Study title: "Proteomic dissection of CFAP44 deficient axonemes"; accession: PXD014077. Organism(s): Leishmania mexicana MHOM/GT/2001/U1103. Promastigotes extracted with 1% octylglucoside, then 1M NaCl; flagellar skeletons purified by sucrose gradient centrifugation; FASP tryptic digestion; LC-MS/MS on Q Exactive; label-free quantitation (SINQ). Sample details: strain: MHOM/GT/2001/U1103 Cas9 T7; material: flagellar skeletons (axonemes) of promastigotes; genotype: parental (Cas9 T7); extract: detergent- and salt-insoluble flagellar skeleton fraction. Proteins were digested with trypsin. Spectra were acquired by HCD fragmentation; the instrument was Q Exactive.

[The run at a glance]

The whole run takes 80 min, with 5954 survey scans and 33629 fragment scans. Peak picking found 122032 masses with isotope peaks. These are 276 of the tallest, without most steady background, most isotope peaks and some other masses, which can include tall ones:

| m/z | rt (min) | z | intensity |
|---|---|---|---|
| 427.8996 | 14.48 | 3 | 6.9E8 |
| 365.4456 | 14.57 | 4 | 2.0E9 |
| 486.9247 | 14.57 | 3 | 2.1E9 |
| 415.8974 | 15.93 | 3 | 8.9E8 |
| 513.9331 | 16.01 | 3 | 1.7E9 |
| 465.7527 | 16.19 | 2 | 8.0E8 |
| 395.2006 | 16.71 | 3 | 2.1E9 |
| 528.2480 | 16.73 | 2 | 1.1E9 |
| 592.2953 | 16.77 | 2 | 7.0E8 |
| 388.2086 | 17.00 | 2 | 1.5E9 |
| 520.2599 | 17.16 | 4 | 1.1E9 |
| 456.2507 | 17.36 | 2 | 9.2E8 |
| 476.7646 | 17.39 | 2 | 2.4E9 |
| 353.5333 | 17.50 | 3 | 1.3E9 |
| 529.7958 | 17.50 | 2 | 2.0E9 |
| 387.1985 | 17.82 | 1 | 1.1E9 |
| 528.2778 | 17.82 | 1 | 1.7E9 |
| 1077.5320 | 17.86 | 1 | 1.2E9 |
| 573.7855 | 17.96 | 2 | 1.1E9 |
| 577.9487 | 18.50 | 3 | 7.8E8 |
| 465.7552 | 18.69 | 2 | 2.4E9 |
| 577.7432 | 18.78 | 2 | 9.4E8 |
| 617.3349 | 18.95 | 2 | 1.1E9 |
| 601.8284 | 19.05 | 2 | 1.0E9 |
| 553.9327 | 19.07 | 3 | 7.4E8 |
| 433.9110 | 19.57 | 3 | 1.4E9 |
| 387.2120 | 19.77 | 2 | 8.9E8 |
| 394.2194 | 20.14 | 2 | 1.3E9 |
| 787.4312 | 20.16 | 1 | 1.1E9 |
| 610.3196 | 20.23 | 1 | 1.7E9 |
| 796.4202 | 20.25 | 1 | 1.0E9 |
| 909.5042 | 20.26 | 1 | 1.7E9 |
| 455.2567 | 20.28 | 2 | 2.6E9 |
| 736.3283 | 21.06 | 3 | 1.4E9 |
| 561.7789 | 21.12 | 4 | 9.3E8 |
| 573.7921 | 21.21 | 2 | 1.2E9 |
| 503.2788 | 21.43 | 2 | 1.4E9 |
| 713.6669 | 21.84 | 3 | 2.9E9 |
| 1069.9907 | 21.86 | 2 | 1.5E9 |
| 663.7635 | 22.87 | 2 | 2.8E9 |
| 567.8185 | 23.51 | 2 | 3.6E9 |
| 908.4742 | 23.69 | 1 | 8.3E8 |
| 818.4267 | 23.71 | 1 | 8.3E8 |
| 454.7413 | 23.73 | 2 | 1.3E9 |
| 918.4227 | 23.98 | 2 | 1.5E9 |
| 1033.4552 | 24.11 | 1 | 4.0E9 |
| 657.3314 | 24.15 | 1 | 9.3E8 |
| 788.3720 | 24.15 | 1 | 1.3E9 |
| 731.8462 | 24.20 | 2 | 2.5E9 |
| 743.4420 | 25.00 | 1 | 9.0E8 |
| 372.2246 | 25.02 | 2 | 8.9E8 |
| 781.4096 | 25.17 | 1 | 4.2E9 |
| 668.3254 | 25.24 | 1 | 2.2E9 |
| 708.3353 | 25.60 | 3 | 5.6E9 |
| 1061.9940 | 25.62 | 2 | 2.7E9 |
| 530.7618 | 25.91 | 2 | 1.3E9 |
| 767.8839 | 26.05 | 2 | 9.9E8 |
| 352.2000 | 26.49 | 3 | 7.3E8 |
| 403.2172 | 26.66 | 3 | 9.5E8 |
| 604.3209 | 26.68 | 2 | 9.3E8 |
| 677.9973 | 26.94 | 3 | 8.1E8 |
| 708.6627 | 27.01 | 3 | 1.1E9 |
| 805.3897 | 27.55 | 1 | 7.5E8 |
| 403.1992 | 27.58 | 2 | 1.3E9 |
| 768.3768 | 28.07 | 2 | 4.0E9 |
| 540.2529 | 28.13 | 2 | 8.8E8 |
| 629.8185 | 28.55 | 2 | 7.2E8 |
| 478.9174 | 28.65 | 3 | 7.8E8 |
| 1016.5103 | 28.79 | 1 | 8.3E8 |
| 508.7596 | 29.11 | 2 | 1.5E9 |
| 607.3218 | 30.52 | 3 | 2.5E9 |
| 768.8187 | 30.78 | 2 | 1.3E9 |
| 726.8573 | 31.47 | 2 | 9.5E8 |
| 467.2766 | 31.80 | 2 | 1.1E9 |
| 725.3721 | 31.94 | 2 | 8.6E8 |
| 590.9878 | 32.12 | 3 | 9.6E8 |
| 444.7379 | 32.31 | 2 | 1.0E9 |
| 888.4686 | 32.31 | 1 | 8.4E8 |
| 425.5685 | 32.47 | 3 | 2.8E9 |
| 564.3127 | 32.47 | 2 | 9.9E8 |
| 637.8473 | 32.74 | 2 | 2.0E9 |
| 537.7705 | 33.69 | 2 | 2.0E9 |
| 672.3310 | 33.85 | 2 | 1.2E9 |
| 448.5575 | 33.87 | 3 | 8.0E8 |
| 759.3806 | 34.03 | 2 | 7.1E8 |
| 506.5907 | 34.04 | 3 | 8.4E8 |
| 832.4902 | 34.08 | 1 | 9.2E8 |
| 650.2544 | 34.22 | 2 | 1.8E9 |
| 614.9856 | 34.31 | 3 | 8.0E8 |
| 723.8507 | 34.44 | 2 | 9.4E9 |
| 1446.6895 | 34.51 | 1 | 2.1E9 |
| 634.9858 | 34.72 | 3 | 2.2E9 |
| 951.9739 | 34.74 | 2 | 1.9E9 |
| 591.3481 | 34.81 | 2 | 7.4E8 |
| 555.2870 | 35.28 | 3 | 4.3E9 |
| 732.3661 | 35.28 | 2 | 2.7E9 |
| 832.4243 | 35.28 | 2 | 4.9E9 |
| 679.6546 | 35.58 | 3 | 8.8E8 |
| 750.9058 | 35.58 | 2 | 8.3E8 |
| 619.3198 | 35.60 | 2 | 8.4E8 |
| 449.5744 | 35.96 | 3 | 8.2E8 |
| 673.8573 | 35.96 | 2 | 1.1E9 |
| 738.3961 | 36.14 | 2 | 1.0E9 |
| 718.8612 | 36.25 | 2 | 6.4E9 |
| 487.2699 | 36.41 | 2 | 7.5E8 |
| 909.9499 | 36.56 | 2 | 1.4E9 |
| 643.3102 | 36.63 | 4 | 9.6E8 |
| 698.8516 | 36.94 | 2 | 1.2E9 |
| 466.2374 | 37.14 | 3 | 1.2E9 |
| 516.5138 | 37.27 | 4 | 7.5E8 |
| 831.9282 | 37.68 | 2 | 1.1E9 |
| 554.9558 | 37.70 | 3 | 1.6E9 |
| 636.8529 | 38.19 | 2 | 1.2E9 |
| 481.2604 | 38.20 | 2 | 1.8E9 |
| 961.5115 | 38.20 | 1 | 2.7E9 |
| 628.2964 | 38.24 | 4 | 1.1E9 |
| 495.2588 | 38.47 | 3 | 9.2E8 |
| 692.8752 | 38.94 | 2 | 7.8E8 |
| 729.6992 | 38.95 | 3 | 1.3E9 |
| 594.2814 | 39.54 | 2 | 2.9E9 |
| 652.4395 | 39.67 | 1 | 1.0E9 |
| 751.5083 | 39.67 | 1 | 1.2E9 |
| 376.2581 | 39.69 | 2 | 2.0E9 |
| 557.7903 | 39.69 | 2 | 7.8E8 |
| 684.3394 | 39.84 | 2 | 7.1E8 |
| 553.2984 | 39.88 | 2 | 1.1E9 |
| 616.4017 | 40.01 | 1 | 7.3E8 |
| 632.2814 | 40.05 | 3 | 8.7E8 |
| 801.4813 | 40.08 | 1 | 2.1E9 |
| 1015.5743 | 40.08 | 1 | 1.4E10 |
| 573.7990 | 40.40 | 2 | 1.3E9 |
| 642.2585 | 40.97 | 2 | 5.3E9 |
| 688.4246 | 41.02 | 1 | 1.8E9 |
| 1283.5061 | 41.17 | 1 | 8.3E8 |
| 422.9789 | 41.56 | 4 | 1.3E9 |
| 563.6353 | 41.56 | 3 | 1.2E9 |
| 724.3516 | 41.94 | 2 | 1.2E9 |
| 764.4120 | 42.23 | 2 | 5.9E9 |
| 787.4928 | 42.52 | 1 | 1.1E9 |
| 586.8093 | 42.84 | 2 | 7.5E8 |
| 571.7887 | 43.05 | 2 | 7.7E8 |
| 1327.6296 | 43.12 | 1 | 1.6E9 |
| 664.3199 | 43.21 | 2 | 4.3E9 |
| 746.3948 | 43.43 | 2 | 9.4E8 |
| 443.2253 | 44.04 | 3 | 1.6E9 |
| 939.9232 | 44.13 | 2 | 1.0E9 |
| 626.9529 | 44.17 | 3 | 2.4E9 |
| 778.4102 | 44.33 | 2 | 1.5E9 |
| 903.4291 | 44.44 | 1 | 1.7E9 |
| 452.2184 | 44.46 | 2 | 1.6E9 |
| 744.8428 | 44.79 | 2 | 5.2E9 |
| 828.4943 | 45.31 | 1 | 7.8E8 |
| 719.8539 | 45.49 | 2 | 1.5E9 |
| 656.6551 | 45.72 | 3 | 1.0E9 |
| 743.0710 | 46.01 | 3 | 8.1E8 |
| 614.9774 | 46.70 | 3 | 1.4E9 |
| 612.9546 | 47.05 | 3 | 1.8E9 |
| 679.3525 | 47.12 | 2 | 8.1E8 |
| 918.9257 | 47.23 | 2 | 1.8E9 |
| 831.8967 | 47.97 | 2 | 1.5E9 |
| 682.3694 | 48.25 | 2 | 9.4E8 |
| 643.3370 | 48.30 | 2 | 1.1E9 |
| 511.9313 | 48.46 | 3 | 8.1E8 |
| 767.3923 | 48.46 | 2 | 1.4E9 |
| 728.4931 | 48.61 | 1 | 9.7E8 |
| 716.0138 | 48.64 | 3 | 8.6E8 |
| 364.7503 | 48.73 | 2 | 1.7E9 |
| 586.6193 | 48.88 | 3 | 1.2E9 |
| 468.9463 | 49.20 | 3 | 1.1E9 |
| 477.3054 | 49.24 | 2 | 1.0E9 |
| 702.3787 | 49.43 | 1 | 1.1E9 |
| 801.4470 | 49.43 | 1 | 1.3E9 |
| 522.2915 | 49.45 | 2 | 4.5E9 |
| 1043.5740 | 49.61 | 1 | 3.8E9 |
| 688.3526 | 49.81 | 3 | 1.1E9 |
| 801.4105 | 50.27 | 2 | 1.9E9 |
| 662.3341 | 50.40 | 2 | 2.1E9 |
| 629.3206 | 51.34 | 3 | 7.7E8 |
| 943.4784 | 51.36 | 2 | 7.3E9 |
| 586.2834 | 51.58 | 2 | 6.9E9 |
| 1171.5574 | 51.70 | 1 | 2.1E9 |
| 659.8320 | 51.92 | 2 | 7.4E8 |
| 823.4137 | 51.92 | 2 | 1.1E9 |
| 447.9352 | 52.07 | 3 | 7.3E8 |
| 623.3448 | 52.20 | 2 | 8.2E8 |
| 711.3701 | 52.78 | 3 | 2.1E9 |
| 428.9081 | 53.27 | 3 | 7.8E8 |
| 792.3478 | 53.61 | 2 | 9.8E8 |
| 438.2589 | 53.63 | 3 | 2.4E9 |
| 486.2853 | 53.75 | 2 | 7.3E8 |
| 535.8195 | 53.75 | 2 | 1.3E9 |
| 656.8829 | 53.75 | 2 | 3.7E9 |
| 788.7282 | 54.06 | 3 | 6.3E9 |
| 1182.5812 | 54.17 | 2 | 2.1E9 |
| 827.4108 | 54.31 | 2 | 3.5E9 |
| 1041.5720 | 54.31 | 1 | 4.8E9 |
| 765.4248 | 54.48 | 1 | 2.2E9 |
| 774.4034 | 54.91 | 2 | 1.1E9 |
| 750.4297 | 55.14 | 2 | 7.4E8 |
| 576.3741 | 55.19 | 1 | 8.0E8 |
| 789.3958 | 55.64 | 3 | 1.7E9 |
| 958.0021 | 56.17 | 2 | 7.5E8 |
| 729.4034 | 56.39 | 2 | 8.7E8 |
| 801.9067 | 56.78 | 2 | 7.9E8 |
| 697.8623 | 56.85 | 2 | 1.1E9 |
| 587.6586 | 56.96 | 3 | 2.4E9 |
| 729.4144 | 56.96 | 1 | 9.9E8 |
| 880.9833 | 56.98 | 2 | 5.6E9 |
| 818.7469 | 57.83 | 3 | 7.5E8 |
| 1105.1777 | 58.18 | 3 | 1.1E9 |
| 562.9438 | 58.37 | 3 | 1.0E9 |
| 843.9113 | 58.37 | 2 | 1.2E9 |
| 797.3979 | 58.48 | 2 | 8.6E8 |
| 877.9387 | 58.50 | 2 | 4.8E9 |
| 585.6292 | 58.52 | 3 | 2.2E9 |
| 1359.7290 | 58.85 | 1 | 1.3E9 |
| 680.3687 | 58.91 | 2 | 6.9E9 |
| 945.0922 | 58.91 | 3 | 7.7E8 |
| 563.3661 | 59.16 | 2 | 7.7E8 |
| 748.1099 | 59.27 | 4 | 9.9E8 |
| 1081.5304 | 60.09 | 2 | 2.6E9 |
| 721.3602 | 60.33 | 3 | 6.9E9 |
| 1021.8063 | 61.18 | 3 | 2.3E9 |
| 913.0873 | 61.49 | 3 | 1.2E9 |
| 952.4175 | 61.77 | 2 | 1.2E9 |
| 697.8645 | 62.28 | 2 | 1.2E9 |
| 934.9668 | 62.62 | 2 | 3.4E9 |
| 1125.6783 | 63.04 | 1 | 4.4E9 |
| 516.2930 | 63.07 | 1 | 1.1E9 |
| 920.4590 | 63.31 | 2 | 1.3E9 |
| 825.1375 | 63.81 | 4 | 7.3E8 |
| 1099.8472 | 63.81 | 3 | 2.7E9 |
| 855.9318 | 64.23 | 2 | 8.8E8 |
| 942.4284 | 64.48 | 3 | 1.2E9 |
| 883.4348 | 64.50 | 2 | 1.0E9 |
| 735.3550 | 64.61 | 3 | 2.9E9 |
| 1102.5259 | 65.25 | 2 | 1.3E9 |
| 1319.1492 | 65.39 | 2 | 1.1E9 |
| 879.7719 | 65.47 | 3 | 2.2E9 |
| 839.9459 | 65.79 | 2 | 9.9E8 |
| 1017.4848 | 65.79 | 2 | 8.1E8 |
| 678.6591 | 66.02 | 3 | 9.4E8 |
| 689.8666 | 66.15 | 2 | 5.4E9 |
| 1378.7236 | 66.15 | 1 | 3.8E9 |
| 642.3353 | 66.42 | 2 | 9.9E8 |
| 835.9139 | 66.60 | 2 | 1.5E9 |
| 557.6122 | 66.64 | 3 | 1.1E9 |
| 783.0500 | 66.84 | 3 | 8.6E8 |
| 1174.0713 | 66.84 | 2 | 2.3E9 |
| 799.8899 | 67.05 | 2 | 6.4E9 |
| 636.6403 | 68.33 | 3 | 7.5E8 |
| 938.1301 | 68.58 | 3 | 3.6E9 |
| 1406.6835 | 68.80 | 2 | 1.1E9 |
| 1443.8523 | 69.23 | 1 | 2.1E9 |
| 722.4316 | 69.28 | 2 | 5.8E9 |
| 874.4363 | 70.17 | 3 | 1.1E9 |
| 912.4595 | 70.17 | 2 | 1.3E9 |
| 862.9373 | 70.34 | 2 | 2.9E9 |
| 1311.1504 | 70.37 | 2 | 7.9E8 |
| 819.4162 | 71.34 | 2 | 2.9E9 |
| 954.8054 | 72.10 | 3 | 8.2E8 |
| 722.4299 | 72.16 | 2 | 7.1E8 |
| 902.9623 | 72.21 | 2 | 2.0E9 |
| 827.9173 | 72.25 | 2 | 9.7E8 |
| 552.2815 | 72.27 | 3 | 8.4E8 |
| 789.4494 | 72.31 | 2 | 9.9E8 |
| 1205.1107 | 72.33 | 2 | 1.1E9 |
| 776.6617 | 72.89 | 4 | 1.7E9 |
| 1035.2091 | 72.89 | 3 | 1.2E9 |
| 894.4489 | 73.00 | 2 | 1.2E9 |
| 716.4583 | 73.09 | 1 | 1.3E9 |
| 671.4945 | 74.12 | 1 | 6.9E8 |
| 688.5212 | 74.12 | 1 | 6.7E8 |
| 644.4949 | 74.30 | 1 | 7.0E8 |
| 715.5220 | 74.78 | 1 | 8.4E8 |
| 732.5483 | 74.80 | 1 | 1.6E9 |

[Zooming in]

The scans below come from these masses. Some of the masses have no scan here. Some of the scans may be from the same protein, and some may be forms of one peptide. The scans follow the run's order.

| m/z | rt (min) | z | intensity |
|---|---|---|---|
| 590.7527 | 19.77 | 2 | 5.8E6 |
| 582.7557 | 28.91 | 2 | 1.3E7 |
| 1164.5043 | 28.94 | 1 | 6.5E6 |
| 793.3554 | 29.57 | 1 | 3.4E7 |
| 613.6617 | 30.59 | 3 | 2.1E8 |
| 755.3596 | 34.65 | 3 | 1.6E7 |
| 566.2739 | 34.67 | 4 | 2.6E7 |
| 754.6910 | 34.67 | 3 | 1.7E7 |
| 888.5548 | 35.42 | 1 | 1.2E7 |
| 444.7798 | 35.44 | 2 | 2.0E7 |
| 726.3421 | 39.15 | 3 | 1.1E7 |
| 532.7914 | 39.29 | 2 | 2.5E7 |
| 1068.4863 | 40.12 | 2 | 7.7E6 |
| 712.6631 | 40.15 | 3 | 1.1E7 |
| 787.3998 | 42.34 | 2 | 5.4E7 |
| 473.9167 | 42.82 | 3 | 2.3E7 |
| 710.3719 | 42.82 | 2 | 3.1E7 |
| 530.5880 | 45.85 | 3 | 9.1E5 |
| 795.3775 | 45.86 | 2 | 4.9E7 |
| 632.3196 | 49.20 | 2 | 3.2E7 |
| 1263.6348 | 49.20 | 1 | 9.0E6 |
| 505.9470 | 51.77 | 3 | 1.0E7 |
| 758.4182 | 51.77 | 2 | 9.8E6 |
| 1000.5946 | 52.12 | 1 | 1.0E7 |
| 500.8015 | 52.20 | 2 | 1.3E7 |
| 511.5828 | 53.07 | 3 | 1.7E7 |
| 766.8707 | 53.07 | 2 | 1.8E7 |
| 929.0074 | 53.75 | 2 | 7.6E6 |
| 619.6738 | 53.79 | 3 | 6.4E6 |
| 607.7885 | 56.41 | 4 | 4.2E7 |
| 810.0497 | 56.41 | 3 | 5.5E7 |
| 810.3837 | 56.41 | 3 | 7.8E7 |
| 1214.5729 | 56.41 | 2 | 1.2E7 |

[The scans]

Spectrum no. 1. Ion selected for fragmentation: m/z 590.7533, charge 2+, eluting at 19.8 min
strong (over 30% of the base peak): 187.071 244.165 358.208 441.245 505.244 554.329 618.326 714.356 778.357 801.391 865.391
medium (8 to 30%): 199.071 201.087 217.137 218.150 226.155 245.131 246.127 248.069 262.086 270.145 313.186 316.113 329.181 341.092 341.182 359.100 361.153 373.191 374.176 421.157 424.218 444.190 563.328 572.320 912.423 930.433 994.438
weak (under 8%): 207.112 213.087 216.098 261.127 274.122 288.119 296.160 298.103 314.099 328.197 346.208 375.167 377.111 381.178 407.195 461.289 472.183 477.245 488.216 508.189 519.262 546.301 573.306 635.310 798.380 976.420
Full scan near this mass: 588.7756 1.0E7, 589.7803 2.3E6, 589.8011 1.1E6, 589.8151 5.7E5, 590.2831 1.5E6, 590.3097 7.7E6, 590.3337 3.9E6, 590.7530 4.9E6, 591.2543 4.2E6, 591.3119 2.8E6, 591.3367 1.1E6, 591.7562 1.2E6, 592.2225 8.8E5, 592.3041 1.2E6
Suggested sequence: DAESC(cam)IM(ox)NPK (prob. 0.99)
What each peak is:
244.165: y2
358.208: y3
505.244: y4
618.326: y5
778.357: y6
865.391: y7
994.438: y8
187.071: b2
316.113: b3
226.155: y2-H2O
341.182: y3-NH3
441.245: y4-CH4SO
488.216: y4-NH3
554.329: y5-CH4SO
714.356: y6-CH4SO
801.391: y7-CH4SO
930.433: y8-CH4SO
976.420: y8-H2O
298.103: b3-H2O
288.119: a3
201.087: AE internal
246.127: C(cam)I-CO internal
248.069: SC(cam) internal
261.127: IM(ox) internal
262.086: M(ox)N internal
274.122: C(cam)I internal
359.100: ESC(cam)-H2O internal
361.153: SC(cam)I internal
375.167: IM(ox)N internal
377.111: ESC(cam) internal
421.157: C(cam)IM(ox) internal
508.189: SC(cam)IM(ox) internal

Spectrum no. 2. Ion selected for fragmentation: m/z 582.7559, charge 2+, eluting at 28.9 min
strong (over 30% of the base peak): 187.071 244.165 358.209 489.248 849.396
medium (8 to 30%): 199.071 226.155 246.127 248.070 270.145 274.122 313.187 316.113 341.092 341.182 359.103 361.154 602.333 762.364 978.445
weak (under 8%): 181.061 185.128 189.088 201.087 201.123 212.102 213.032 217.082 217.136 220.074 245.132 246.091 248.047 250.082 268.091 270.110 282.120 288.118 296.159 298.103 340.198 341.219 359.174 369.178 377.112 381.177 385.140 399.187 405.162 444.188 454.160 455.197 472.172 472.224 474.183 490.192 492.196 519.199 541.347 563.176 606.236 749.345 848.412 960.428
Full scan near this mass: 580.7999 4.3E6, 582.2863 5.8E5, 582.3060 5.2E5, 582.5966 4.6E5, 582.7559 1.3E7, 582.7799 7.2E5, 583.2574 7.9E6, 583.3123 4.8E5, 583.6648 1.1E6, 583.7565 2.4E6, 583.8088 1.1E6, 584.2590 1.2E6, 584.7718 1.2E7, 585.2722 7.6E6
Compared with scan 1, the neutral mass is about 15.99 Da lighter. Recurring here: that scan's b2, b3, y2 and y3. Shifted by that mass: scan 1's y4 to 489.248, y5 to 602.333, y6 to 762.364, y7 to 849.396, y8 to 978.445.
Suggested sequence: DAESC(cam)IMNPK (prob. 0.99)
What each peak is:
244.165: y2
358.209: y3
489.248: y4
602.333: y5
762.364: y6
849.396: y7
978.445: y8
187.071: b2
316.113: b3
563.176: b5
226.155: y2-H2O
340.198: y3-H2O
341.182: y3-NH3
472.224: y4-NH3
960.428: y8-H2O
298.103: b3-H2O
385.140: b4-H2O
288.118: a3
189.088: ES-CO internal
199.071: ES-H2O internal
201.087: AE internal
212.102: NP internal
217.082: ES internal
217.136: IM-CO internal
220.074: SC(cam)-CO internal
245.132: IM internal
246.091: MN internal
246.127: C(cam)I-CO internal
248.070: SC(cam) internal
274.122: C(cam)I internal
359.103: ESC(cam)-H2O internal
359.174: IMN internal
361.154: SC(cam)I internal
377.112: ESC(cam) internal
405.162: C(cam)IM internal
492.196: SC(cam)IM internal

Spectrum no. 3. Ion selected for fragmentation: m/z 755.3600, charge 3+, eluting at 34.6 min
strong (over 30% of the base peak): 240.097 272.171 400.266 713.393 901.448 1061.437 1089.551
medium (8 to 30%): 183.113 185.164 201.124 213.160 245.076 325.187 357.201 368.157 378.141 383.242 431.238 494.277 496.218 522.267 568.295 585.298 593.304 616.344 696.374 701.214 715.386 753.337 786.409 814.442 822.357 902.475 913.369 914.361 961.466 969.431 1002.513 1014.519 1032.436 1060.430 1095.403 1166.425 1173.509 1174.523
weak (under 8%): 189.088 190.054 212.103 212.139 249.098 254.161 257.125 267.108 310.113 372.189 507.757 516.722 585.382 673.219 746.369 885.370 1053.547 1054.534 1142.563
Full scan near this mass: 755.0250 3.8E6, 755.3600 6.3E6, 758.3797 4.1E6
Suggested sequence: VLDGHAC(cam)C(cam)FISTSTPSEPRK with an M+2 precursor (prob. 0.99)
What each peak is:
400.266: y3
616.344: y5
713.393: y6
357.201: y6^2+
814.442: y7
1002.513: y9
1089.551: y10
213.160: b2
522.267: b5
593.304: b6
753.337: b7
913.369: b8
1060.430: b9
1173.509: b10
383.242: y3-NH3
696.374: y6-NH3
746.369: y13-H2O^2+
185.164: a2
885.370: a8
1032.436: a9
183.113: IS-H2O internal
189.088: ST internal
201.124: IS internal
254.161: PR internal
310.113: DGH internal
1061.437: b9 13C

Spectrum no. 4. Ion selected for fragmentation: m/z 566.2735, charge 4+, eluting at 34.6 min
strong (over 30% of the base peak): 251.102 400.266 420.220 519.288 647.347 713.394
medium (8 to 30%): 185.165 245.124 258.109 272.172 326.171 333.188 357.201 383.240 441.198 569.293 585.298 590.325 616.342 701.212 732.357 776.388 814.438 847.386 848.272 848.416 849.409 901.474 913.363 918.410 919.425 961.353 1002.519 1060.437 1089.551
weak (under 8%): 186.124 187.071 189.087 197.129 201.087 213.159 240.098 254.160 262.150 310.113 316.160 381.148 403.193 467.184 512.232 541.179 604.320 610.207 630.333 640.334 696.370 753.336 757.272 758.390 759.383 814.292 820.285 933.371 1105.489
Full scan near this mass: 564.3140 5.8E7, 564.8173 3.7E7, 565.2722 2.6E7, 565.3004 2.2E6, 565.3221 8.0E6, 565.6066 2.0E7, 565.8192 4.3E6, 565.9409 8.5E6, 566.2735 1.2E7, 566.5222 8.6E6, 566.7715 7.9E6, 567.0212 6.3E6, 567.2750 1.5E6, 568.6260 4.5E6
Suggested sequence: VLDGHAC(cam)C(cam)FISTSTPSEPRK (prob. 0.99)
What each peak is:
400.266: y3
616.342: y5
713.394: y6
357.201: y6^2+
814.438: y7
901.474: y8
1002.519: y9
1089.551: y10
213.159: b2
753.336: b7
913.363: b8
1060.437: b9
383.240: y3-NH3
696.370: y6-NH3
185.165: a2
310.113: DGH internal

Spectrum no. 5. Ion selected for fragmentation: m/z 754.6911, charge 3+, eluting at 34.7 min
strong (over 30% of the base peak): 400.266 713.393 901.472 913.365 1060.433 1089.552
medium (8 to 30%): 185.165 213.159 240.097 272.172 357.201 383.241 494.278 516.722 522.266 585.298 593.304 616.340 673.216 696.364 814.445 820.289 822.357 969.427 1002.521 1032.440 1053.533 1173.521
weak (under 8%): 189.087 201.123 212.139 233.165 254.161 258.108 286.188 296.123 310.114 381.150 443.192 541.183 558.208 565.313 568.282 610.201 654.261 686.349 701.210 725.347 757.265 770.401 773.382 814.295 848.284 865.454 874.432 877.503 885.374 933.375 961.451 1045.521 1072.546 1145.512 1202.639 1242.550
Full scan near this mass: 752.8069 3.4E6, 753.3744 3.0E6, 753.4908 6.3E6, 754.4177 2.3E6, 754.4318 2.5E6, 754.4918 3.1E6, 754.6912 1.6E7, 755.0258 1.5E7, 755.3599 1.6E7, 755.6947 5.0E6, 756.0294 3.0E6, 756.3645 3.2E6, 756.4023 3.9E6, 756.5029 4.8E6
The same neutral mass as scan 4, at another charge and at about the same time. Shared peaks include scan 4's y3, y5, y6, y6^2+, y7, y8, y9 and y10.
Suggested sequence: VLDGHAC(cam)C(cam)FISTSTPSEPRK (prob. 0.99)
What each peak is:
400.266: y3
616.340: y5
713.393: y6
357.201: y6^2+
814.445: y7
901.472: y8
1002.521: y9
1089.552: y10
1202.639: y11
213.159: b2
522.266: b5
593.304: b6
913.365: b8
1060.433: b9
1173.521: b10
286.188: y2-NH3
383.241: y3-NH3
696.364: y6-NH3
1242.550: b11-H2O
185.165: a2
565.313: a6
885.374: a8
1032.440: a9
189.087: ST internal
201.123: IS internal
254.161: PR internal
310.114: DGH internal
381.150: DGHA internal

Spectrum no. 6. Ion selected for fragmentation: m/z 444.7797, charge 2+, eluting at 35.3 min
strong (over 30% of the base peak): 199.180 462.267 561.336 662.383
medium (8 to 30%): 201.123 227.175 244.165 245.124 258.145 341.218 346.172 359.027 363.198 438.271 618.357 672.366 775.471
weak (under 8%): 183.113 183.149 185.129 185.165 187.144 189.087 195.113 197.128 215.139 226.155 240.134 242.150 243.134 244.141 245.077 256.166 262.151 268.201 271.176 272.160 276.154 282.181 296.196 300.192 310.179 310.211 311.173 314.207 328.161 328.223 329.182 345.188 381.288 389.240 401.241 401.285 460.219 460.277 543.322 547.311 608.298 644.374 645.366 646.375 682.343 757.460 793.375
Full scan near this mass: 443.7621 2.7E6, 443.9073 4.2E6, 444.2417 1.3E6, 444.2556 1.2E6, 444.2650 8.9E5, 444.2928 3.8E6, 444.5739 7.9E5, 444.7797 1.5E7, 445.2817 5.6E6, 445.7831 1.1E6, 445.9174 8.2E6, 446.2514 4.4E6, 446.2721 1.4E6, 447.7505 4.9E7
Suggested sequence: LLTVVTSR (prob. 0.99)
What each peak is:
262.151: y2
363.198: y3
462.267: y4
561.336: y5
662.383: y6
775.471: y7
227.175: b2
328.223: b3
244.141: y2-H2O
245.124: y2-NH3
345.188: y3-H2O
346.172: y3-NH3
543.322: y5-H2O
644.374: y6-H2O
757.460: y7-H2O
310.211: b3-H2O
199.180: a2
183.113: TV-H2O internal
187.144: LT-CO internal
189.087: TS internal
197.128: LT-H2O internal
201.123: TV internal
215.139: LT internal
282.181: TVV-H2O internal
296.196: LTV-H2O internal
300.192: TVV internal
314.207: LTV internal
401.241: TVVT internal

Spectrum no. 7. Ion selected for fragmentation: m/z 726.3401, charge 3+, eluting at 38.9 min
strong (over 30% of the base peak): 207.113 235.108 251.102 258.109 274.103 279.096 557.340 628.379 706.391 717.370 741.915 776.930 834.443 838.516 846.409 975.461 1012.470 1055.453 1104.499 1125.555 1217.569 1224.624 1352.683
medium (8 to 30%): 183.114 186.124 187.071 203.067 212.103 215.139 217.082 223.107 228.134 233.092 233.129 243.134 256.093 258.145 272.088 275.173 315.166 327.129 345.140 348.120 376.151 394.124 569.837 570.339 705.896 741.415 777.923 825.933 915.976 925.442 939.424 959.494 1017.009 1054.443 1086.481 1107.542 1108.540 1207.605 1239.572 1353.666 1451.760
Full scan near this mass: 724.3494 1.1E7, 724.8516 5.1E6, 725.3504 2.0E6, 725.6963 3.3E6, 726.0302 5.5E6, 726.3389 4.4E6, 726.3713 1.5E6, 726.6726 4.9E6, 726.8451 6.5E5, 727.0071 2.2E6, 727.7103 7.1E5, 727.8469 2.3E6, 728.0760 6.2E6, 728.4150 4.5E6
Suggested sequence: SADYDSSVQVLSYRSDEQK (prob. 0.90)
What each peak is:
275.173: y2
925.442: y7
1012.470: y8
1125.555: y9
1224.624: y10
1352.683: y11
1451.760: y12
274.103: b3
258.145: y2-NH3
1107.542: y9-H2O
1108.540: y9-NH3
1207.605: y10-NH3
717.370: y12-H2O^2+
256.093: b3-H2O
315.166: SVQ internal
394.124: DYD internal

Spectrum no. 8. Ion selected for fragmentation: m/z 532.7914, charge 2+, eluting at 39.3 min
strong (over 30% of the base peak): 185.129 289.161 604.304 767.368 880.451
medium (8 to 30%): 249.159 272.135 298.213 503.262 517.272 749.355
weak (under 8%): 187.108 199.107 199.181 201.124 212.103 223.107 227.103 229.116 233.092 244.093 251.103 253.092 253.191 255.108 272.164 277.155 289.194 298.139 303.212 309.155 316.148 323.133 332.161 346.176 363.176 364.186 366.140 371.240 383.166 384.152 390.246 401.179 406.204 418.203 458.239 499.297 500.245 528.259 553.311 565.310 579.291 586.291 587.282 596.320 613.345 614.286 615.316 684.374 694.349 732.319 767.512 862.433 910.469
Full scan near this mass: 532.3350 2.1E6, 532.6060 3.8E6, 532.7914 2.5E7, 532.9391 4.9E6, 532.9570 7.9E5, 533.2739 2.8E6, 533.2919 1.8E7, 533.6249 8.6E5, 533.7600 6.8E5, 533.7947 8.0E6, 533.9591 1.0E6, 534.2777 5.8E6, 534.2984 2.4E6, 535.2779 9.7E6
Suggested sequence: ALLYSVENR (prob. 0.99)
What each peak is:
289.161: y2
418.203: y3
517.272: y4
604.304: y5
767.368: y6
880.451: y7
185.129: b2
298.213: b3
272.135: y2-NH3
401.179: y3-NH3
500.245: y4-NH3
586.291: y5-H2O
587.282: y5-NH3
749.355: y6-H2O
862.433: y7-H2O
187.108: SV internal
201.124: VE-CO internal
223.107: YS-CO internal
229.116: VE internal
233.092: YS-H2O internal
244.093: EN internal
249.159: LY-CO internal
251.103: YS internal
277.155: LY internal
298.139: SVE-H2O internal
316.148: SVE internal
346.176: LYS-H2O internal
364.186: LYS internal

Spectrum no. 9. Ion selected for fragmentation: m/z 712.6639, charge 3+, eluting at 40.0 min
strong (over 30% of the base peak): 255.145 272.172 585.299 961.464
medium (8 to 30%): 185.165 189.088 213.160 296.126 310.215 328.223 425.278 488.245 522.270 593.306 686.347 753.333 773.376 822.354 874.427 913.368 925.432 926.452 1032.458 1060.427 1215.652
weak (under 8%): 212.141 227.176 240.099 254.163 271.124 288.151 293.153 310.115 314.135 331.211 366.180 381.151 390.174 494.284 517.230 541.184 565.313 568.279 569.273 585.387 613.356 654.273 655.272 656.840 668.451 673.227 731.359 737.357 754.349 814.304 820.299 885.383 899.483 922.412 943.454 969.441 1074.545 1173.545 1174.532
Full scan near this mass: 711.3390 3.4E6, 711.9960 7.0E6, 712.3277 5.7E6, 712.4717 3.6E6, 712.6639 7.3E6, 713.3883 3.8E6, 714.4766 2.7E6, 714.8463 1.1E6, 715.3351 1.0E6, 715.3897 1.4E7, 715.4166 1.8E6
Suggested sequence: VLDGHAC(cam)C(cam)FISTSTPSEPR with an M+2 precursor (prob. 0.99)
What each peak is:
272.172: y2
488.245: y4
585.299: y5
293.153: y5^2+
686.347: y6
773.376: y7
874.427: y8
961.464: y9
1074.545: y10
213.160: b2
522.270: b5
593.306: b6
753.333: b7
913.368: b8
1060.427: b9
254.163: y2-H2O
255.145: y2-NH3
568.279: y5-NH3
943.454: y9-H2O
288.151: b6-H2O^2+
185.165: a2
565.313: a6
189.088: ST internal
296.126: PSE-H2O internal
310.115: DGH internal
314.135: PSE internal
381.151: DGHA internal

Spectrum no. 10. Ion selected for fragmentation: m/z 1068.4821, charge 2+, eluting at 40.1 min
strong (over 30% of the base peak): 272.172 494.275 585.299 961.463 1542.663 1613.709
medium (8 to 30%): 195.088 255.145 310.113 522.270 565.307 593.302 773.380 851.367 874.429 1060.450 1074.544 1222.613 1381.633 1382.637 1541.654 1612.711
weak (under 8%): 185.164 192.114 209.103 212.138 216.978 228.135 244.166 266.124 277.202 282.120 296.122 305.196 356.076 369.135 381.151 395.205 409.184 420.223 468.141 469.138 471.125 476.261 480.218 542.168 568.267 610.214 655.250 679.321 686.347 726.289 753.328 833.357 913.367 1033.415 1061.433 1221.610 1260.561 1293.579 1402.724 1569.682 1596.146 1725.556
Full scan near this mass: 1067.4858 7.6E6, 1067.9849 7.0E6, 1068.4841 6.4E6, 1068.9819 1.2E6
Suggested sequence: VLDGHAC(cam)C(cam)FISTSTPSEPR with an M+2 precursor (prob. 0.90)
What each peak is:
272.172: y2
585.299: y5
686.347: y6
773.380: y7
874.429: y8
961.463: y9
1074.544: y10
1221.610: y11
1381.633: y12
1541.654: y13
1612.711: y14
522.270: b5
593.302: b6
753.328: b7
913.367: b8
1260.561: b11
255.145: y2-NH3
568.267: y5-NH3
185.164: a2
494.275: a5
565.307: a6
195.088: GH internal
209.103: HA internal
266.124: GHA internal
310.113: DGH internal
369.135: HAC(cam) internal
381.151: DGHA internal
468.141: C(cam)C(cam)F internal
1222.613: y11 13C
1382.637: y12 13C
1542.663: y13 13C
1613.709: y14 13C

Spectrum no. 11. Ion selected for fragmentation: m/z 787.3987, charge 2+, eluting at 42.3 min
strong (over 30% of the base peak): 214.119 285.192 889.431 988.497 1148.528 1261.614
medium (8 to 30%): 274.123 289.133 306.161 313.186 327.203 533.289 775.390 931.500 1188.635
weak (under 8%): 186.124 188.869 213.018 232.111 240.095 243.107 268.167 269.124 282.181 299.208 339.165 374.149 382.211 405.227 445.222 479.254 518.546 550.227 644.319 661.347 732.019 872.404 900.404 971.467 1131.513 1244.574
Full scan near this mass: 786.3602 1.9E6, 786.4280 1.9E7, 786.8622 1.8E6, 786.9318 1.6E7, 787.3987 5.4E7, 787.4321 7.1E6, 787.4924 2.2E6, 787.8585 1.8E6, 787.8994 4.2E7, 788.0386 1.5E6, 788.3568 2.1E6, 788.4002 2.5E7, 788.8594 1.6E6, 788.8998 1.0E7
Suggested sequence: VGGVLC(cam)VNNQGAVMR (prob. 0.99)
What each peak is:
306.161: y2
405.227: y3
533.289: y5
661.347: y6
775.390: y7
889.431: y8
445.222: y8^2+
988.497: y9
1148.528: y10
1261.614: y11
214.119: b3
313.186: b4
289.133: y2-NH3
644.319: y6-NH3
872.404: y8-NH3
971.467: y9-NH3
1131.513: y10-NH3
1244.574: y11-NH3
186.124: a3
285.192: a4
243.107: NQ internal
274.123: LC(cam) internal
327.203: GGVL internal
374.149: C(cam)VN internal

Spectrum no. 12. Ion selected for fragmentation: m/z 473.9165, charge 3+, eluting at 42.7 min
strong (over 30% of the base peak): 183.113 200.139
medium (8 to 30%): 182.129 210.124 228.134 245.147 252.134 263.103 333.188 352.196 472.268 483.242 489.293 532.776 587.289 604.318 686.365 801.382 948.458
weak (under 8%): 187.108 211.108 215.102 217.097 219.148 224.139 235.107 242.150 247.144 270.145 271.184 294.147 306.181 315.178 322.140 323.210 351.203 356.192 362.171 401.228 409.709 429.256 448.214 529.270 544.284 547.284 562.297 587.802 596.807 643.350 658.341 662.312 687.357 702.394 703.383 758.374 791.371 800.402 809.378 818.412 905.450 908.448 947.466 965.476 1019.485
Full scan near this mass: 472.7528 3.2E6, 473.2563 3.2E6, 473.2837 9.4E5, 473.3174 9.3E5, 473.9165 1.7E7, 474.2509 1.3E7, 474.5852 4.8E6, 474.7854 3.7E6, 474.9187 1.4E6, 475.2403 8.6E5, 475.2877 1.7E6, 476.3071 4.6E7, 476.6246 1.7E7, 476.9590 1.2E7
Suggested sequence: NLQVFDVDASRR (prob. 0.99)
What each peak is:
489.293: y4
245.147: y4^2+
604.318: y5
703.383: y6
352.196: y6^2+
818.412: y7
409.709: y7^2+
965.476: y8
483.242: y8^2+
532.776: y9^2+
596.807: y10^2+
228.134: b2
356.192: b3
401.228: y3-NH3
587.289: y5-NH3
294.147: y5-NH3^2+
800.402: y7-H2O
801.382: y7-NH3
947.466: y8-H2O
948.458: y8-NH3
587.802: y10-H2O^2+
210.124: b2-H2O
211.108: b2-NH3
200.139: a2
187.108: DV-CO internal
215.102: DV internal
219.148: VF-CO internal
235.107: FD-CO internal
242.150: LQ internal
247.144: VF internal
263.103: FD internal
315.178: ASR internal
362.171: VFD internal

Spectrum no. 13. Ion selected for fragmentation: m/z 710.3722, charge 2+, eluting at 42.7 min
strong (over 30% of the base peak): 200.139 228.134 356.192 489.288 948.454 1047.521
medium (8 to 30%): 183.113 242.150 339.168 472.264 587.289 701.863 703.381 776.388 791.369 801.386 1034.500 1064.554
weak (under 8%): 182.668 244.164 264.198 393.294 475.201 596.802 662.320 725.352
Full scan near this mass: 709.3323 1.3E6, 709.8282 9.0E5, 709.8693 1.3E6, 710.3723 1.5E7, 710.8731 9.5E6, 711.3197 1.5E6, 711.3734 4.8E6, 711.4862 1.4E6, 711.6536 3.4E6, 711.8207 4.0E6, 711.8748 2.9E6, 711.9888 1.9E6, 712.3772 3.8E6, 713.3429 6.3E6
Same neutral mass as scan 12, in a different charge state and at about the same time. Shared peaks include scan 12's b2, b3, y4, y6 and y10^2+.
Suggested sequence: NLQVFDVDASRR (prob. 0.90)
What each peak is:
489.288: y4
703.381: y6
1064.554: y9
596.802: y10^2+
228.134: b2
356.192: b3
472.264: y4-NH3
587.289: y5-NH3
801.386: y7-NH3
948.454: y8-NH3
1047.521: y9-NH3
339.168: b3-NH3
200.139: a2
701.863: precursor-NH3^2+
242.150: LQ internal

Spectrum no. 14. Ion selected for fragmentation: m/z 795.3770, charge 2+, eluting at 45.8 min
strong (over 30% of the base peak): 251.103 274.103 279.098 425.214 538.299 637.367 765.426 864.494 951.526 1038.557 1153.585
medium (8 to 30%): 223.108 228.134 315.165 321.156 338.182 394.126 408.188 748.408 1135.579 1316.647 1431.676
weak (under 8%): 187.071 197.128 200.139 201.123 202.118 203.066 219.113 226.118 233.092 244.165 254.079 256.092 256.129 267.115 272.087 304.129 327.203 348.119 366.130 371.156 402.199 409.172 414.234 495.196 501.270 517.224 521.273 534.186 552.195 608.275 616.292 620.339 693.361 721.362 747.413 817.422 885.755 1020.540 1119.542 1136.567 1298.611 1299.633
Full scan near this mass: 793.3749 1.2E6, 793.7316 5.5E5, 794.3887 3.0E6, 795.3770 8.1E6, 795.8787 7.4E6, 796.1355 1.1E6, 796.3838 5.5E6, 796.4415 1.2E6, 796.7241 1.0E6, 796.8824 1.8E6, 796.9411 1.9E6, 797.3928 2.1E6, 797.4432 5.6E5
Against scan 7, the neutral mass is about 587.26 Da lighter. Shared peaks include that scan's b3. Shifted by that mass: that scan's y7 to 338.182 (y2 here), y8 to 425.214 (y3 here), y9 to 538.299 (y4 here), y10 to 637.367 (y5 here), y11 to 765.426 (y6 here).
Suggested sequence: SADYDSSVQVLSYR (prob. 0.99)
What each peak is:
338.182: y2
425.214: y3
538.299: y4
637.367: y5
765.426: y6
864.494: y7
951.526: y8
1038.557: y9
1153.585: y10
1316.647: y11
1431.676: y12
274.103: b3
552.195: b5
321.156: y2-NH3
408.188: y3-NH3
521.273: y4-NH3
620.339: y5-NH3
747.413: y6-H2O
1020.540: y9-H2O
1135.579: y10-H2O
1136.567: y10-NH3
1299.633: y11-NH3
256.092: b3-H2O
534.186: b5-H2O
187.071: AD internal
200.139: VQ-CO internal
201.123: LS internal
203.066: DS internal
223.108: SY-CO internal
228.134: VQ internal
233.092: SY-H2O internal
251.103: SY internal
279.098: DY internal
315.165: SVQ internal
327.203: VQV internal
348.119: YDS-H2O internal
366.130: YDS internal
394.126: DYD internal
402.199: SSVQ internal
414.234: SVQV internal

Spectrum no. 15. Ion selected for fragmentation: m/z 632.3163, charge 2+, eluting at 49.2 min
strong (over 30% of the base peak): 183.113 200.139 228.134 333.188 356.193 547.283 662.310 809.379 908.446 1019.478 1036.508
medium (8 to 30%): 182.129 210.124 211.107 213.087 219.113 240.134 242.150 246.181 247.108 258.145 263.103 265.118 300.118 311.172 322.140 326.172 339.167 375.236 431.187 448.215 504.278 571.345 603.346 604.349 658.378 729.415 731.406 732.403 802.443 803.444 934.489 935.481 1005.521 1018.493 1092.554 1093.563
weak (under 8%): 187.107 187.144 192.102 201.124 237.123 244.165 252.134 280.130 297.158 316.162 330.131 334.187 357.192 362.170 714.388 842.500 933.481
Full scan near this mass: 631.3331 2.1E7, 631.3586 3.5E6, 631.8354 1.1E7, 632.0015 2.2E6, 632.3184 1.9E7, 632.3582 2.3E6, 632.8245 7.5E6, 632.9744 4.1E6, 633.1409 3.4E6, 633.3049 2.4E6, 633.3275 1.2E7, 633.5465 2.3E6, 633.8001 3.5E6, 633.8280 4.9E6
Relative to scan 12, the neutral mass is about 156.11 Da lighter. The peaks in common include scan 12's b2 and b3. Shifted by that mass: that scan's y4 to 333.188 (y3 here), y5 to 448.215 (y4 here), y6 to 547.283 (y5 here), y7 to 662.310 (y6 here), y8 to 809.379 (y7 here).
Suggested sequence: NLQVFDVDASR (prob. 0.90)
What each peak is:
333.188: y3
448.215: y4
547.283: y5
662.310: y6
809.379: y7
908.446: y8
1036.508: y9
228.134: b2
356.193: b3
316.162: y3-NH3
431.187: y4-NH3
1018.493: y9-H2O
1019.478: y9-NH3
210.124: b2-H2O
211.107: b2-NH3
339.167: b3-NH3
200.139: a2
242.150: LQ internal
263.103: FD internal
330.131: DVD internal
362.170: VFD internal
Looks chimeric with: GLSAMAQVESLR/2 at m/z 631.33, with b3 258.145, y3 375.236, y4 504.278, y5 603.346, y6 731.406, y7 802.443, y8 933.481

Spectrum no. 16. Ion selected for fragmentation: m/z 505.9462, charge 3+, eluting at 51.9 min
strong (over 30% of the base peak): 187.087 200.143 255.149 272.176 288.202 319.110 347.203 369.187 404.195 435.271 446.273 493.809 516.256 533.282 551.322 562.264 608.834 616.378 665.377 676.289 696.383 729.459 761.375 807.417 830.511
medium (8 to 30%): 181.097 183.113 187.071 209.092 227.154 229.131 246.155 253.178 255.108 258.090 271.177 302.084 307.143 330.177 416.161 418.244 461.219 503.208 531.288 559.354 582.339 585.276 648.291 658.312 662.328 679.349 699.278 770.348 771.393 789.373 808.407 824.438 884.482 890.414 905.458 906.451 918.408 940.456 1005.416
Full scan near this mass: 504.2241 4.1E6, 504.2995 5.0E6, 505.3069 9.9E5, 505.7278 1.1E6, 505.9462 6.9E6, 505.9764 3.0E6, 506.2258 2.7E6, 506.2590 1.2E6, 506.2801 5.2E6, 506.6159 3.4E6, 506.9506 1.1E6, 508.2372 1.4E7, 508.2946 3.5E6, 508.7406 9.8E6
Suggested sequence: WIDDRTLGIVTAR (prob. 0.99)
What each peak is:
246.155: y2
347.203: y3
446.273: y4
559.354: y5
616.378: y6
729.459: y7
830.511: y8
493.809: y9^2+
551.322: y10^2+
608.834: y11^2+
665.377: y12^2+
229.131: y2-NH3
330.177: y3-NH3
271.177: y5-H2O^2+
770.348: b6-NH3
940.456: b8-NH3
272.176: a2

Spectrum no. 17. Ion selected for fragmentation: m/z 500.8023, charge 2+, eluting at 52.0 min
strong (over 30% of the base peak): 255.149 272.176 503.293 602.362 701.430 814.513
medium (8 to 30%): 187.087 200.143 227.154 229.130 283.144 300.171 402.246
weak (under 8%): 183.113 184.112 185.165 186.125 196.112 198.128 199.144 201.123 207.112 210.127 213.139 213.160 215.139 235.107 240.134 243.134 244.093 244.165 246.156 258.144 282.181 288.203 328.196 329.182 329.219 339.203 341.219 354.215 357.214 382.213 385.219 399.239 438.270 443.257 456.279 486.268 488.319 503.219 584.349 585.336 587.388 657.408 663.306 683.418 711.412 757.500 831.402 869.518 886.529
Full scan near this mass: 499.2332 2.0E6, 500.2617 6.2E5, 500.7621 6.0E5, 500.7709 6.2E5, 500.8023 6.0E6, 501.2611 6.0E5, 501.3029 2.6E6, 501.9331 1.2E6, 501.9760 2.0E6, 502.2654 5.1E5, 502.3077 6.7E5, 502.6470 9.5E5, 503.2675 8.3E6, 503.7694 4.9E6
Suggested sequence: WLVVTGVAR (prob. 0.99)
What each peak is:
246.156: y2
402.246: y4
503.293: y5
602.362: y6
701.430: y7
814.513: y8
300.171: b2
399.239: b3
229.130: y2-NH3
328.196: y3-NH3
385.219: y4-NH3
486.268: y5-NH3
584.349: y6-H2O
585.336: y6-NH3
683.418: y7-H2O
272.176: a2
183.113: VT-H2O internal
185.165: LV-CO internal
199.144: VV internal
201.123: VT internal
213.160: LV internal
240.134: VTG-H2O internal
258.144: VTG internal
329.182: TGVA internal
357.214: VVTG internal

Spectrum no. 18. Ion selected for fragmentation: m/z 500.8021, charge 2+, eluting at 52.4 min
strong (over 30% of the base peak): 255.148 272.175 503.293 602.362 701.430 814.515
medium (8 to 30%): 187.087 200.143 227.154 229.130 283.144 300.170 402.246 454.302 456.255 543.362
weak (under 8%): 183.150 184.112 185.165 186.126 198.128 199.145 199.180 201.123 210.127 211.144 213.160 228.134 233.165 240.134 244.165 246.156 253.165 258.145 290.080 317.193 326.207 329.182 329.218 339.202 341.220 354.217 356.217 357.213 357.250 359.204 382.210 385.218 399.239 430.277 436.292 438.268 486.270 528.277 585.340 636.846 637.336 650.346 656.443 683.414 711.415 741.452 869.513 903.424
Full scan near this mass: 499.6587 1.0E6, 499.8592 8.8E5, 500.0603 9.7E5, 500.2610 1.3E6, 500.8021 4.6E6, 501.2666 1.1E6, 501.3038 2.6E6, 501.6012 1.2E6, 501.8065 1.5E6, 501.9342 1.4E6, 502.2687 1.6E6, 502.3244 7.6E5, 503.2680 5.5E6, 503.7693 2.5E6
The same precursor as scan 17 and at about the same time. Recurring here: scan 17's b2, b3, y2, y4, y5, y6, y7 and y8.
Suggested sequence: WLVVTGVAR (prob. 0.99)
What each peak is:
246.156: y2
402.246: y4
503.293: y5
602.362: y6
701.430: y7
814.515: y8
300.170: b2
399.239: b3
229.130: y2-NH3
385.218: y4-NH3
486.270: y5-NH3
585.340: y6-NH3
683.414: y7-H2O
272.175: a2
185.165: LV-CO internal
199.145: VV internal
201.123: VT internal
213.160: LV internal
228.134: GVA internal
240.134: VTG-H2O internal
258.145: VTG internal
329.182: TGVA internal
357.213: VVTG internal

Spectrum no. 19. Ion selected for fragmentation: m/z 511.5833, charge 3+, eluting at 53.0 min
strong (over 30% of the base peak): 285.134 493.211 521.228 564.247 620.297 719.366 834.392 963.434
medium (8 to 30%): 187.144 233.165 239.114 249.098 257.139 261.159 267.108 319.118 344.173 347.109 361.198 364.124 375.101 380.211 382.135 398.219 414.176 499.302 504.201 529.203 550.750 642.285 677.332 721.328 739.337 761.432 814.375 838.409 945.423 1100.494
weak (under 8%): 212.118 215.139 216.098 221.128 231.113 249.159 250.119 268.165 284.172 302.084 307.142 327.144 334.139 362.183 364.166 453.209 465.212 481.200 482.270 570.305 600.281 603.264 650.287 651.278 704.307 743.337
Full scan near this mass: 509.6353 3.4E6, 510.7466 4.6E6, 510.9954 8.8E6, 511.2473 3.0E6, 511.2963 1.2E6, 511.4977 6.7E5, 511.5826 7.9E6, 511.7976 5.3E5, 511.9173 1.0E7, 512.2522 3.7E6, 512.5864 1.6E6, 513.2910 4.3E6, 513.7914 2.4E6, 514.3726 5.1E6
Suggested sequence: ATLFHEDVVC(cam)WR (prob. 0.99)
What each peak is:
361.198: y2
521.228: y3
620.297: y4
719.366: y5
834.392: y6
963.434: y7
1100.494: y8
550.750: y8^2+
570.305: b5
814.375: b7
344.173: y2-NH3
504.201: y3-NH3
945.423: y7-H2O
268.165: b3-H2O
187.144: TL-CO internal
215.139: TL internal
233.165: LF-CO internal
239.114: HE-CO internal
249.098: HE-H2O internal
257.139: FH-CO internal
261.159: LF internal
267.108: HE internal
285.134: FH internal
364.124: HED-H2O internal
382.135: HED internal
398.219: LFH internal
414.176: FHE internal
529.203: FHED internal

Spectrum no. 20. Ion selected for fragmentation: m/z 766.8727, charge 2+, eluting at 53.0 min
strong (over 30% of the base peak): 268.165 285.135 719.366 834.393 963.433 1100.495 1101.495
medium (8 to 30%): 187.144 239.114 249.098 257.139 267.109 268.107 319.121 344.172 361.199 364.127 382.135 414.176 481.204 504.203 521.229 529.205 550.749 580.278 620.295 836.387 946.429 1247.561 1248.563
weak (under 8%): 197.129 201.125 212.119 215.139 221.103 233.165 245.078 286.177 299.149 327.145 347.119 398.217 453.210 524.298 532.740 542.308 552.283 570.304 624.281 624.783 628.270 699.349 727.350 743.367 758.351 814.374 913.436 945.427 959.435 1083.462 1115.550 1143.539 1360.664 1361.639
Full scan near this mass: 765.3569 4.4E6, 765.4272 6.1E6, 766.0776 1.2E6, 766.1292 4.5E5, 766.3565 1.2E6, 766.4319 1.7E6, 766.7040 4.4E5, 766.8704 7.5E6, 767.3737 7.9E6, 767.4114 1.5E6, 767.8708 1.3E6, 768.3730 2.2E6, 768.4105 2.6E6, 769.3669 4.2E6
Same neutral mass as scan 19, in a different charge state and at about the same time. The peaks in common include that scan's y2, y3, y4, y5, y6, y7, y8 and y8^2+.
Suggested sequence: ATLFHEDVVC(cam)WR (prob. 0.99)
What each peak is:
361.199: y2
521.229: y3
620.295: y4
719.366: y5
834.393: y6
963.433: y7
1100.495: y8
550.749: y8^2+
1247.561: y9
624.281: y9^2+
1360.664: y10
286.177: b3
570.304: b5
699.349: b6
814.374: b7
913.436: b8
344.172: y2-NH3
504.203: y3-NH3
945.427: y7-H2O
1083.462: y8-NH3
268.165: b3-H2O
542.308: a5
758.351: precursor-NH3^2+
187.144: TL-CO internal
197.129: TL-H2O internal
215.139: TL internal
239.114: HE-CO internal
245.078: ED internal
249.098: HE-H2O internal
257.139: FH-CO internal
267.109: HE internal
285.135: FH internal
319.121: C(cam)W-CO internal
347.119: C(cam)W internal
364.127: HED-H2O internal
382.135: HED internal
398.217: LFH internal
414.176: FHE internal
481.204: HEDV internal
529.205: FHED internal
1101.495: y8 13C
1248.563: y9 13C

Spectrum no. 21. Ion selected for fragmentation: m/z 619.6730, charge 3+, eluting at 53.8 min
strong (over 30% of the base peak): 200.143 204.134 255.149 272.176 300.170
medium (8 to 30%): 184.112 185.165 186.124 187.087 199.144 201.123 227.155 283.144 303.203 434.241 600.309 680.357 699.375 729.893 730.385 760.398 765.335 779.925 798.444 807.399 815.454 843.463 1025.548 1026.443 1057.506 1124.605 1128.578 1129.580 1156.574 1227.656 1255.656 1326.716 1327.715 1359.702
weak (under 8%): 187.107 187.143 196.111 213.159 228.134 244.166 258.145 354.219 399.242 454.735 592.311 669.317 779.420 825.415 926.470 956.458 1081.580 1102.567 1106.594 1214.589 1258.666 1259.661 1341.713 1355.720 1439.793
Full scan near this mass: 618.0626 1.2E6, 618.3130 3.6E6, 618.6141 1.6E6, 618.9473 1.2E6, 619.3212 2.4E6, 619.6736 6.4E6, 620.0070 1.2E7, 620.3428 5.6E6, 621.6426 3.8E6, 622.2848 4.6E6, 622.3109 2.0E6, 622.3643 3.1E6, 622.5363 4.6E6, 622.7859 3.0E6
Against scan 17, this peptide measures about 856.41 Da heavier. Recurring here: that scan's b2 and b3. Moved by the same mass: that scan's y2 to 1102.567 (y11 here), y4 to 1258.666 (y13 here), y5 to 1359.702 (y14 here).
Suggested sequence: WLVVTGVARDPAGTMVGK (prob. 0.99)
What each peak is:
204.134: y2
303.203: y3
434.241: y4
592.311: y6
760.398: y8
1102.567: y11
1258.666: y13
1359.702: y14
680.357: y14^2+
729.893: y15^2+
779.420: y16^2+
300.170: b2
399.242: b3
186.124: y2-H2O
187.107: y2-NH3
272.176: a2
228.134: GVA internal
258.145: VTG internal
779.925: y16^2+ 13C
1259.661: y13 13C

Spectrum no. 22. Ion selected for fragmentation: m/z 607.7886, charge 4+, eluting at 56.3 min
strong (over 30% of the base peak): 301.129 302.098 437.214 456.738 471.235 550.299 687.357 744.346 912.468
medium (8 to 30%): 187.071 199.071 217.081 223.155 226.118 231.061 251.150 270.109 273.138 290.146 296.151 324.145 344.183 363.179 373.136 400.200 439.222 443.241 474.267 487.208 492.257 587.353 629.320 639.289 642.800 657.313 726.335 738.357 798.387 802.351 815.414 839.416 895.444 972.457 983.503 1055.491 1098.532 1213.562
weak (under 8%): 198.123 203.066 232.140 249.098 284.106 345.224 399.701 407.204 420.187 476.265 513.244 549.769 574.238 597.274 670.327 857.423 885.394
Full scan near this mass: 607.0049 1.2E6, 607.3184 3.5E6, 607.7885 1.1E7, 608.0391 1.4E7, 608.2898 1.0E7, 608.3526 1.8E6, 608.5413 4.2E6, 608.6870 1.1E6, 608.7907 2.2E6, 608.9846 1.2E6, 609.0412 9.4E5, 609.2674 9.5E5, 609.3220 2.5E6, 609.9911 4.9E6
Suggested sequence: AVYHWSLDTAADDAPQHIFDR (prob. 0.99)
What each peak is:
290.146: y2
437.214: y3
550.299: y4
687.357: y5
344.183: y5^2+
815.414: y6
912.468: y7
456.738: y7^2+
983.503: y8
492.257: y8^2+
1098.532: y9
549.769: y9^2+
1213.562: y10
642.800: y11^2+
471.235: b4
657.313: b5
744.346: b6
857.423: b7
972.457: b8
420.187: y3-NH3
670.327: y5-NH3
798.387: y6-NH3
399.701: y6-NH3^2+
895.444: y7-NH3
726.335: b6-H2O
839.416: b7-H2O
1055.491: b9-H2O
443.241: a4
629.320: a5
187.071: AD internal
198.123: PQ-CO internal
199.071: DT-H2O internal
203.066: DD-CO internal
217.081: DT internal
223.155: HI-CO internal
226.118: PQ internal
231.061: DD internal
251.150: HI internal
296.151: HW-CO internal
301.129: YH internal
302.098: ADD internal
324.145: HW internal
363.179: PQH internal
373.136: AADD internal
400.200: VYH internal
476.265: PQHI internal
487.208: YHW internal
513.244: HIFD internal
574.238: YHWS internal
738.357: PQHIFD internal

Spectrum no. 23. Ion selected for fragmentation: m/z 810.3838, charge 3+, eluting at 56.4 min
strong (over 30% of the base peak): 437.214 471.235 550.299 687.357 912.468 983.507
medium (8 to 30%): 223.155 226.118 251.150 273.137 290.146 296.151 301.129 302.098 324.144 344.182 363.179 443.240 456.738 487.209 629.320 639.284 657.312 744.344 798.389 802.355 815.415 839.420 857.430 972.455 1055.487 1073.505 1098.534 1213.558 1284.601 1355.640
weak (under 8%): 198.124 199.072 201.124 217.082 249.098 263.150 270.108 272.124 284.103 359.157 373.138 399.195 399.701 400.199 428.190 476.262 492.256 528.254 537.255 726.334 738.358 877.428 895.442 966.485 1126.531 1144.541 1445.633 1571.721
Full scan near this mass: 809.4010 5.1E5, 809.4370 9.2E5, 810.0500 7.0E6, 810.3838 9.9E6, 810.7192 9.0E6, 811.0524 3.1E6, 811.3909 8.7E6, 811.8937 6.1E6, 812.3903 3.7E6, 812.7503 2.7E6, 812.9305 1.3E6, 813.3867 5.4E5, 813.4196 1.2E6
Suggested sequence: AVYHWSLDTAADDAPQHIFDR with an M+1 precursor (prob. 0.99)
What each peak is:
290.146: y2
437.214: y3
550.299: y4
687.357: y5
344.182: y5^2+
815.415: y6
912.468: y7
456.738: y7^2+
983.507: y8
492.256: y8^2+
1098.534: y9
1213.558: y10
1284.601: y11
1355.640: y12
1571.721: y14
471.235: b4
657.312: b5
744.344: b6
857.430: b7
972.455: b8
1073.505: b9
537.255: b9^2+
1144.541: b10
1445.633: b13
798.389: y6-NH3
399.701: y6-NH3^2+
895.442: y7-NH3
966.485: y8-NH3
726.334: b6-H2O
839.420: b7-H2O
1055.487: b9-H2O
528.254: b9-H2O^2+
1126.531: b10-H2O
443.240: a4
629.320: a5
198.124: PQ-CO internal
199.072: DT-H2O internal
201.124: SL internal
217.082: DT internal
223.155: HI-CO internal
226.118: PQ internal
251.150: HI internal
273.137: YH-CO internal
296.151: HW-CO internal
301.129: YH internal
302.098: ADD internal
324.144: HW internal
359.157: DTAA internal
363.179: PQH internal
373.138: AADD internal
400.199: VYH internal
476.262: PQHI internal
487.209: YHW internal
738.358: PQHIFD internal

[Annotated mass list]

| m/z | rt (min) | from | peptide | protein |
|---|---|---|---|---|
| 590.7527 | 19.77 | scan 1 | DAESC(cam)IM(ox)NPK | Clathrin heavy chain (E9AST4) |
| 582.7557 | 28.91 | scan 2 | DAESC(cam)IMNPK | Clathrin heavy chain (E9AST4) |
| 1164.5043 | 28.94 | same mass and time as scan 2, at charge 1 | DAESC(cam)IMNPK | Clathrin heavy chain (E9AST4) |
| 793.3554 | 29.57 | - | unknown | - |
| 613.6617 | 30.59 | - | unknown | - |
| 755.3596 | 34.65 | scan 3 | VLDGHAC(cam)C(cam)FISTSTPSEPRK with an M+2 precursor | Clathrin heavy chain (E9AST4) |
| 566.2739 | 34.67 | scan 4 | VLDGHAC(cam)C(cam)FISTSTPSEPRK | Clathrin heavy chain (E9AST4) |
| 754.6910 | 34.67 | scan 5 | VLDGHAC(cam)C(cam)FISTSTPSEPRK | Clathrin heavy chain (E9AST4) |
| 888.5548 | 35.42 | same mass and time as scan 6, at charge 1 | LLTVVTSR | Clathrin heavy chain (E9AST4) |
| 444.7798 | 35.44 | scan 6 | LLTVVTSR | Clathrin heavy chain (E9AST4) |
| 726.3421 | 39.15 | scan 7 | SADYDSSVQVLSYRSDEQK | Clathrin heavy chain (E9AST4) |
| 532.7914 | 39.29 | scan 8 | ALLYSVENR | Clathrin heavy chain (E9AST4) |
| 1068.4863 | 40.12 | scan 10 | VLDGHAC(cam)C(cam)FISTSTPSEPR with an M+2 precursor | Clathrin heavy chain (E9AST4) |
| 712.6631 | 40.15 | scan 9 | VLDGHAC(cam)C(cam)FISTSTPSEPR with an M+2 precursor | Clathrin heavy chain (E9AST4) |
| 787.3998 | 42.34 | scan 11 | VGGVLC(cam)VNNQGAVMR | Clathrin heavy chain (E9AST4) |
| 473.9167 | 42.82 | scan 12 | NLQVFDVDASRR | Clathrin heavy chain (E9AST4) |
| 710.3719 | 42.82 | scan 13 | NLQVFDVDASRR | Clathrin heavy chain (E9AST4) |
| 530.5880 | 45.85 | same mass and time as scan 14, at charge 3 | SADYDSSVQVLSYR | Clathrin heavy chain (E9AST4) |
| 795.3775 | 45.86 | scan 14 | SADYDSSVQVLSYR | Clathrin heavy chain (E9AST4) |
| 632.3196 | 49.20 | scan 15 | NLQVFDVDASR | Clathrin heavy chain (E9AST4) |
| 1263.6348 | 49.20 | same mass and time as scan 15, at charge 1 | NLQVFDVDASR | Clathrin heavy chain (E9AST4) |
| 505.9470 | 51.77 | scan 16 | WIDDRTLGIVTAR | Clathrin heavy chain (E9AST4) |
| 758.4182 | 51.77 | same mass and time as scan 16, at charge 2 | WIDDRTLGIVTAR | Clathrin heavy chain (E9AST4) |
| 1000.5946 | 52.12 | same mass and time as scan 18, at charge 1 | WLVVTGVAR | Clathrin heavy chain (E9AST4) |
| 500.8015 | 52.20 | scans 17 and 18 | WLVVTGVAR | Clathrin heavy chain (E9AST4) |
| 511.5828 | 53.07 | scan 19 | ATLFHEDVVC(cam)WR | Clathrin heavy chain (E9AST4) |
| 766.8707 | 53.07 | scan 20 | ATLFHEDVVC(cam)WR | Clathrin heavy chain (E9AST4) |
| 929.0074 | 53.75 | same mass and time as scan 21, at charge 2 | WLVVTGVARDPAGTMVGK | Clathrin heavy chain (E9AST4) |
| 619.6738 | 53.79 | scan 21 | WLVVTGVARDPAGTMVGK | Clathrin heavy chain (E9AST4) |
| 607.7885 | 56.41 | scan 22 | AVYHWSLDTAADDAPQHIFDR | Clathrin heavy chain (E9AST4) |
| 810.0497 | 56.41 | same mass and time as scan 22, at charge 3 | AVYHWSLDTAADDAPQHIFDR | Clathrin heavy chain (E9AST4) |
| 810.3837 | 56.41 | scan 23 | AVYHWSLDTAADDAPQHIFDR with an M+1 precursor | Clathrin heavy chain (E9AST4) |
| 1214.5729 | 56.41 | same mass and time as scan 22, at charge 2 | AVYHWSLDTAADDAPQHIFDR | Clathrin heavy chain (E9AST4) |

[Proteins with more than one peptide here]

- Scans 1, 2, 3, 4, 5, 6, 7, 8, 9, 10, 11, 12, 13, 14, 15, 16, 17, 18, 19, 20, 21, 22 and 23: 15 peptides of Clathrin heavy chain (LMXM_36_1630, E9AST4). These scans cover residues 68-77, 88-99, 102-166, 168-194, 198-217, 275-282 and 315-329 of its 1693 residues.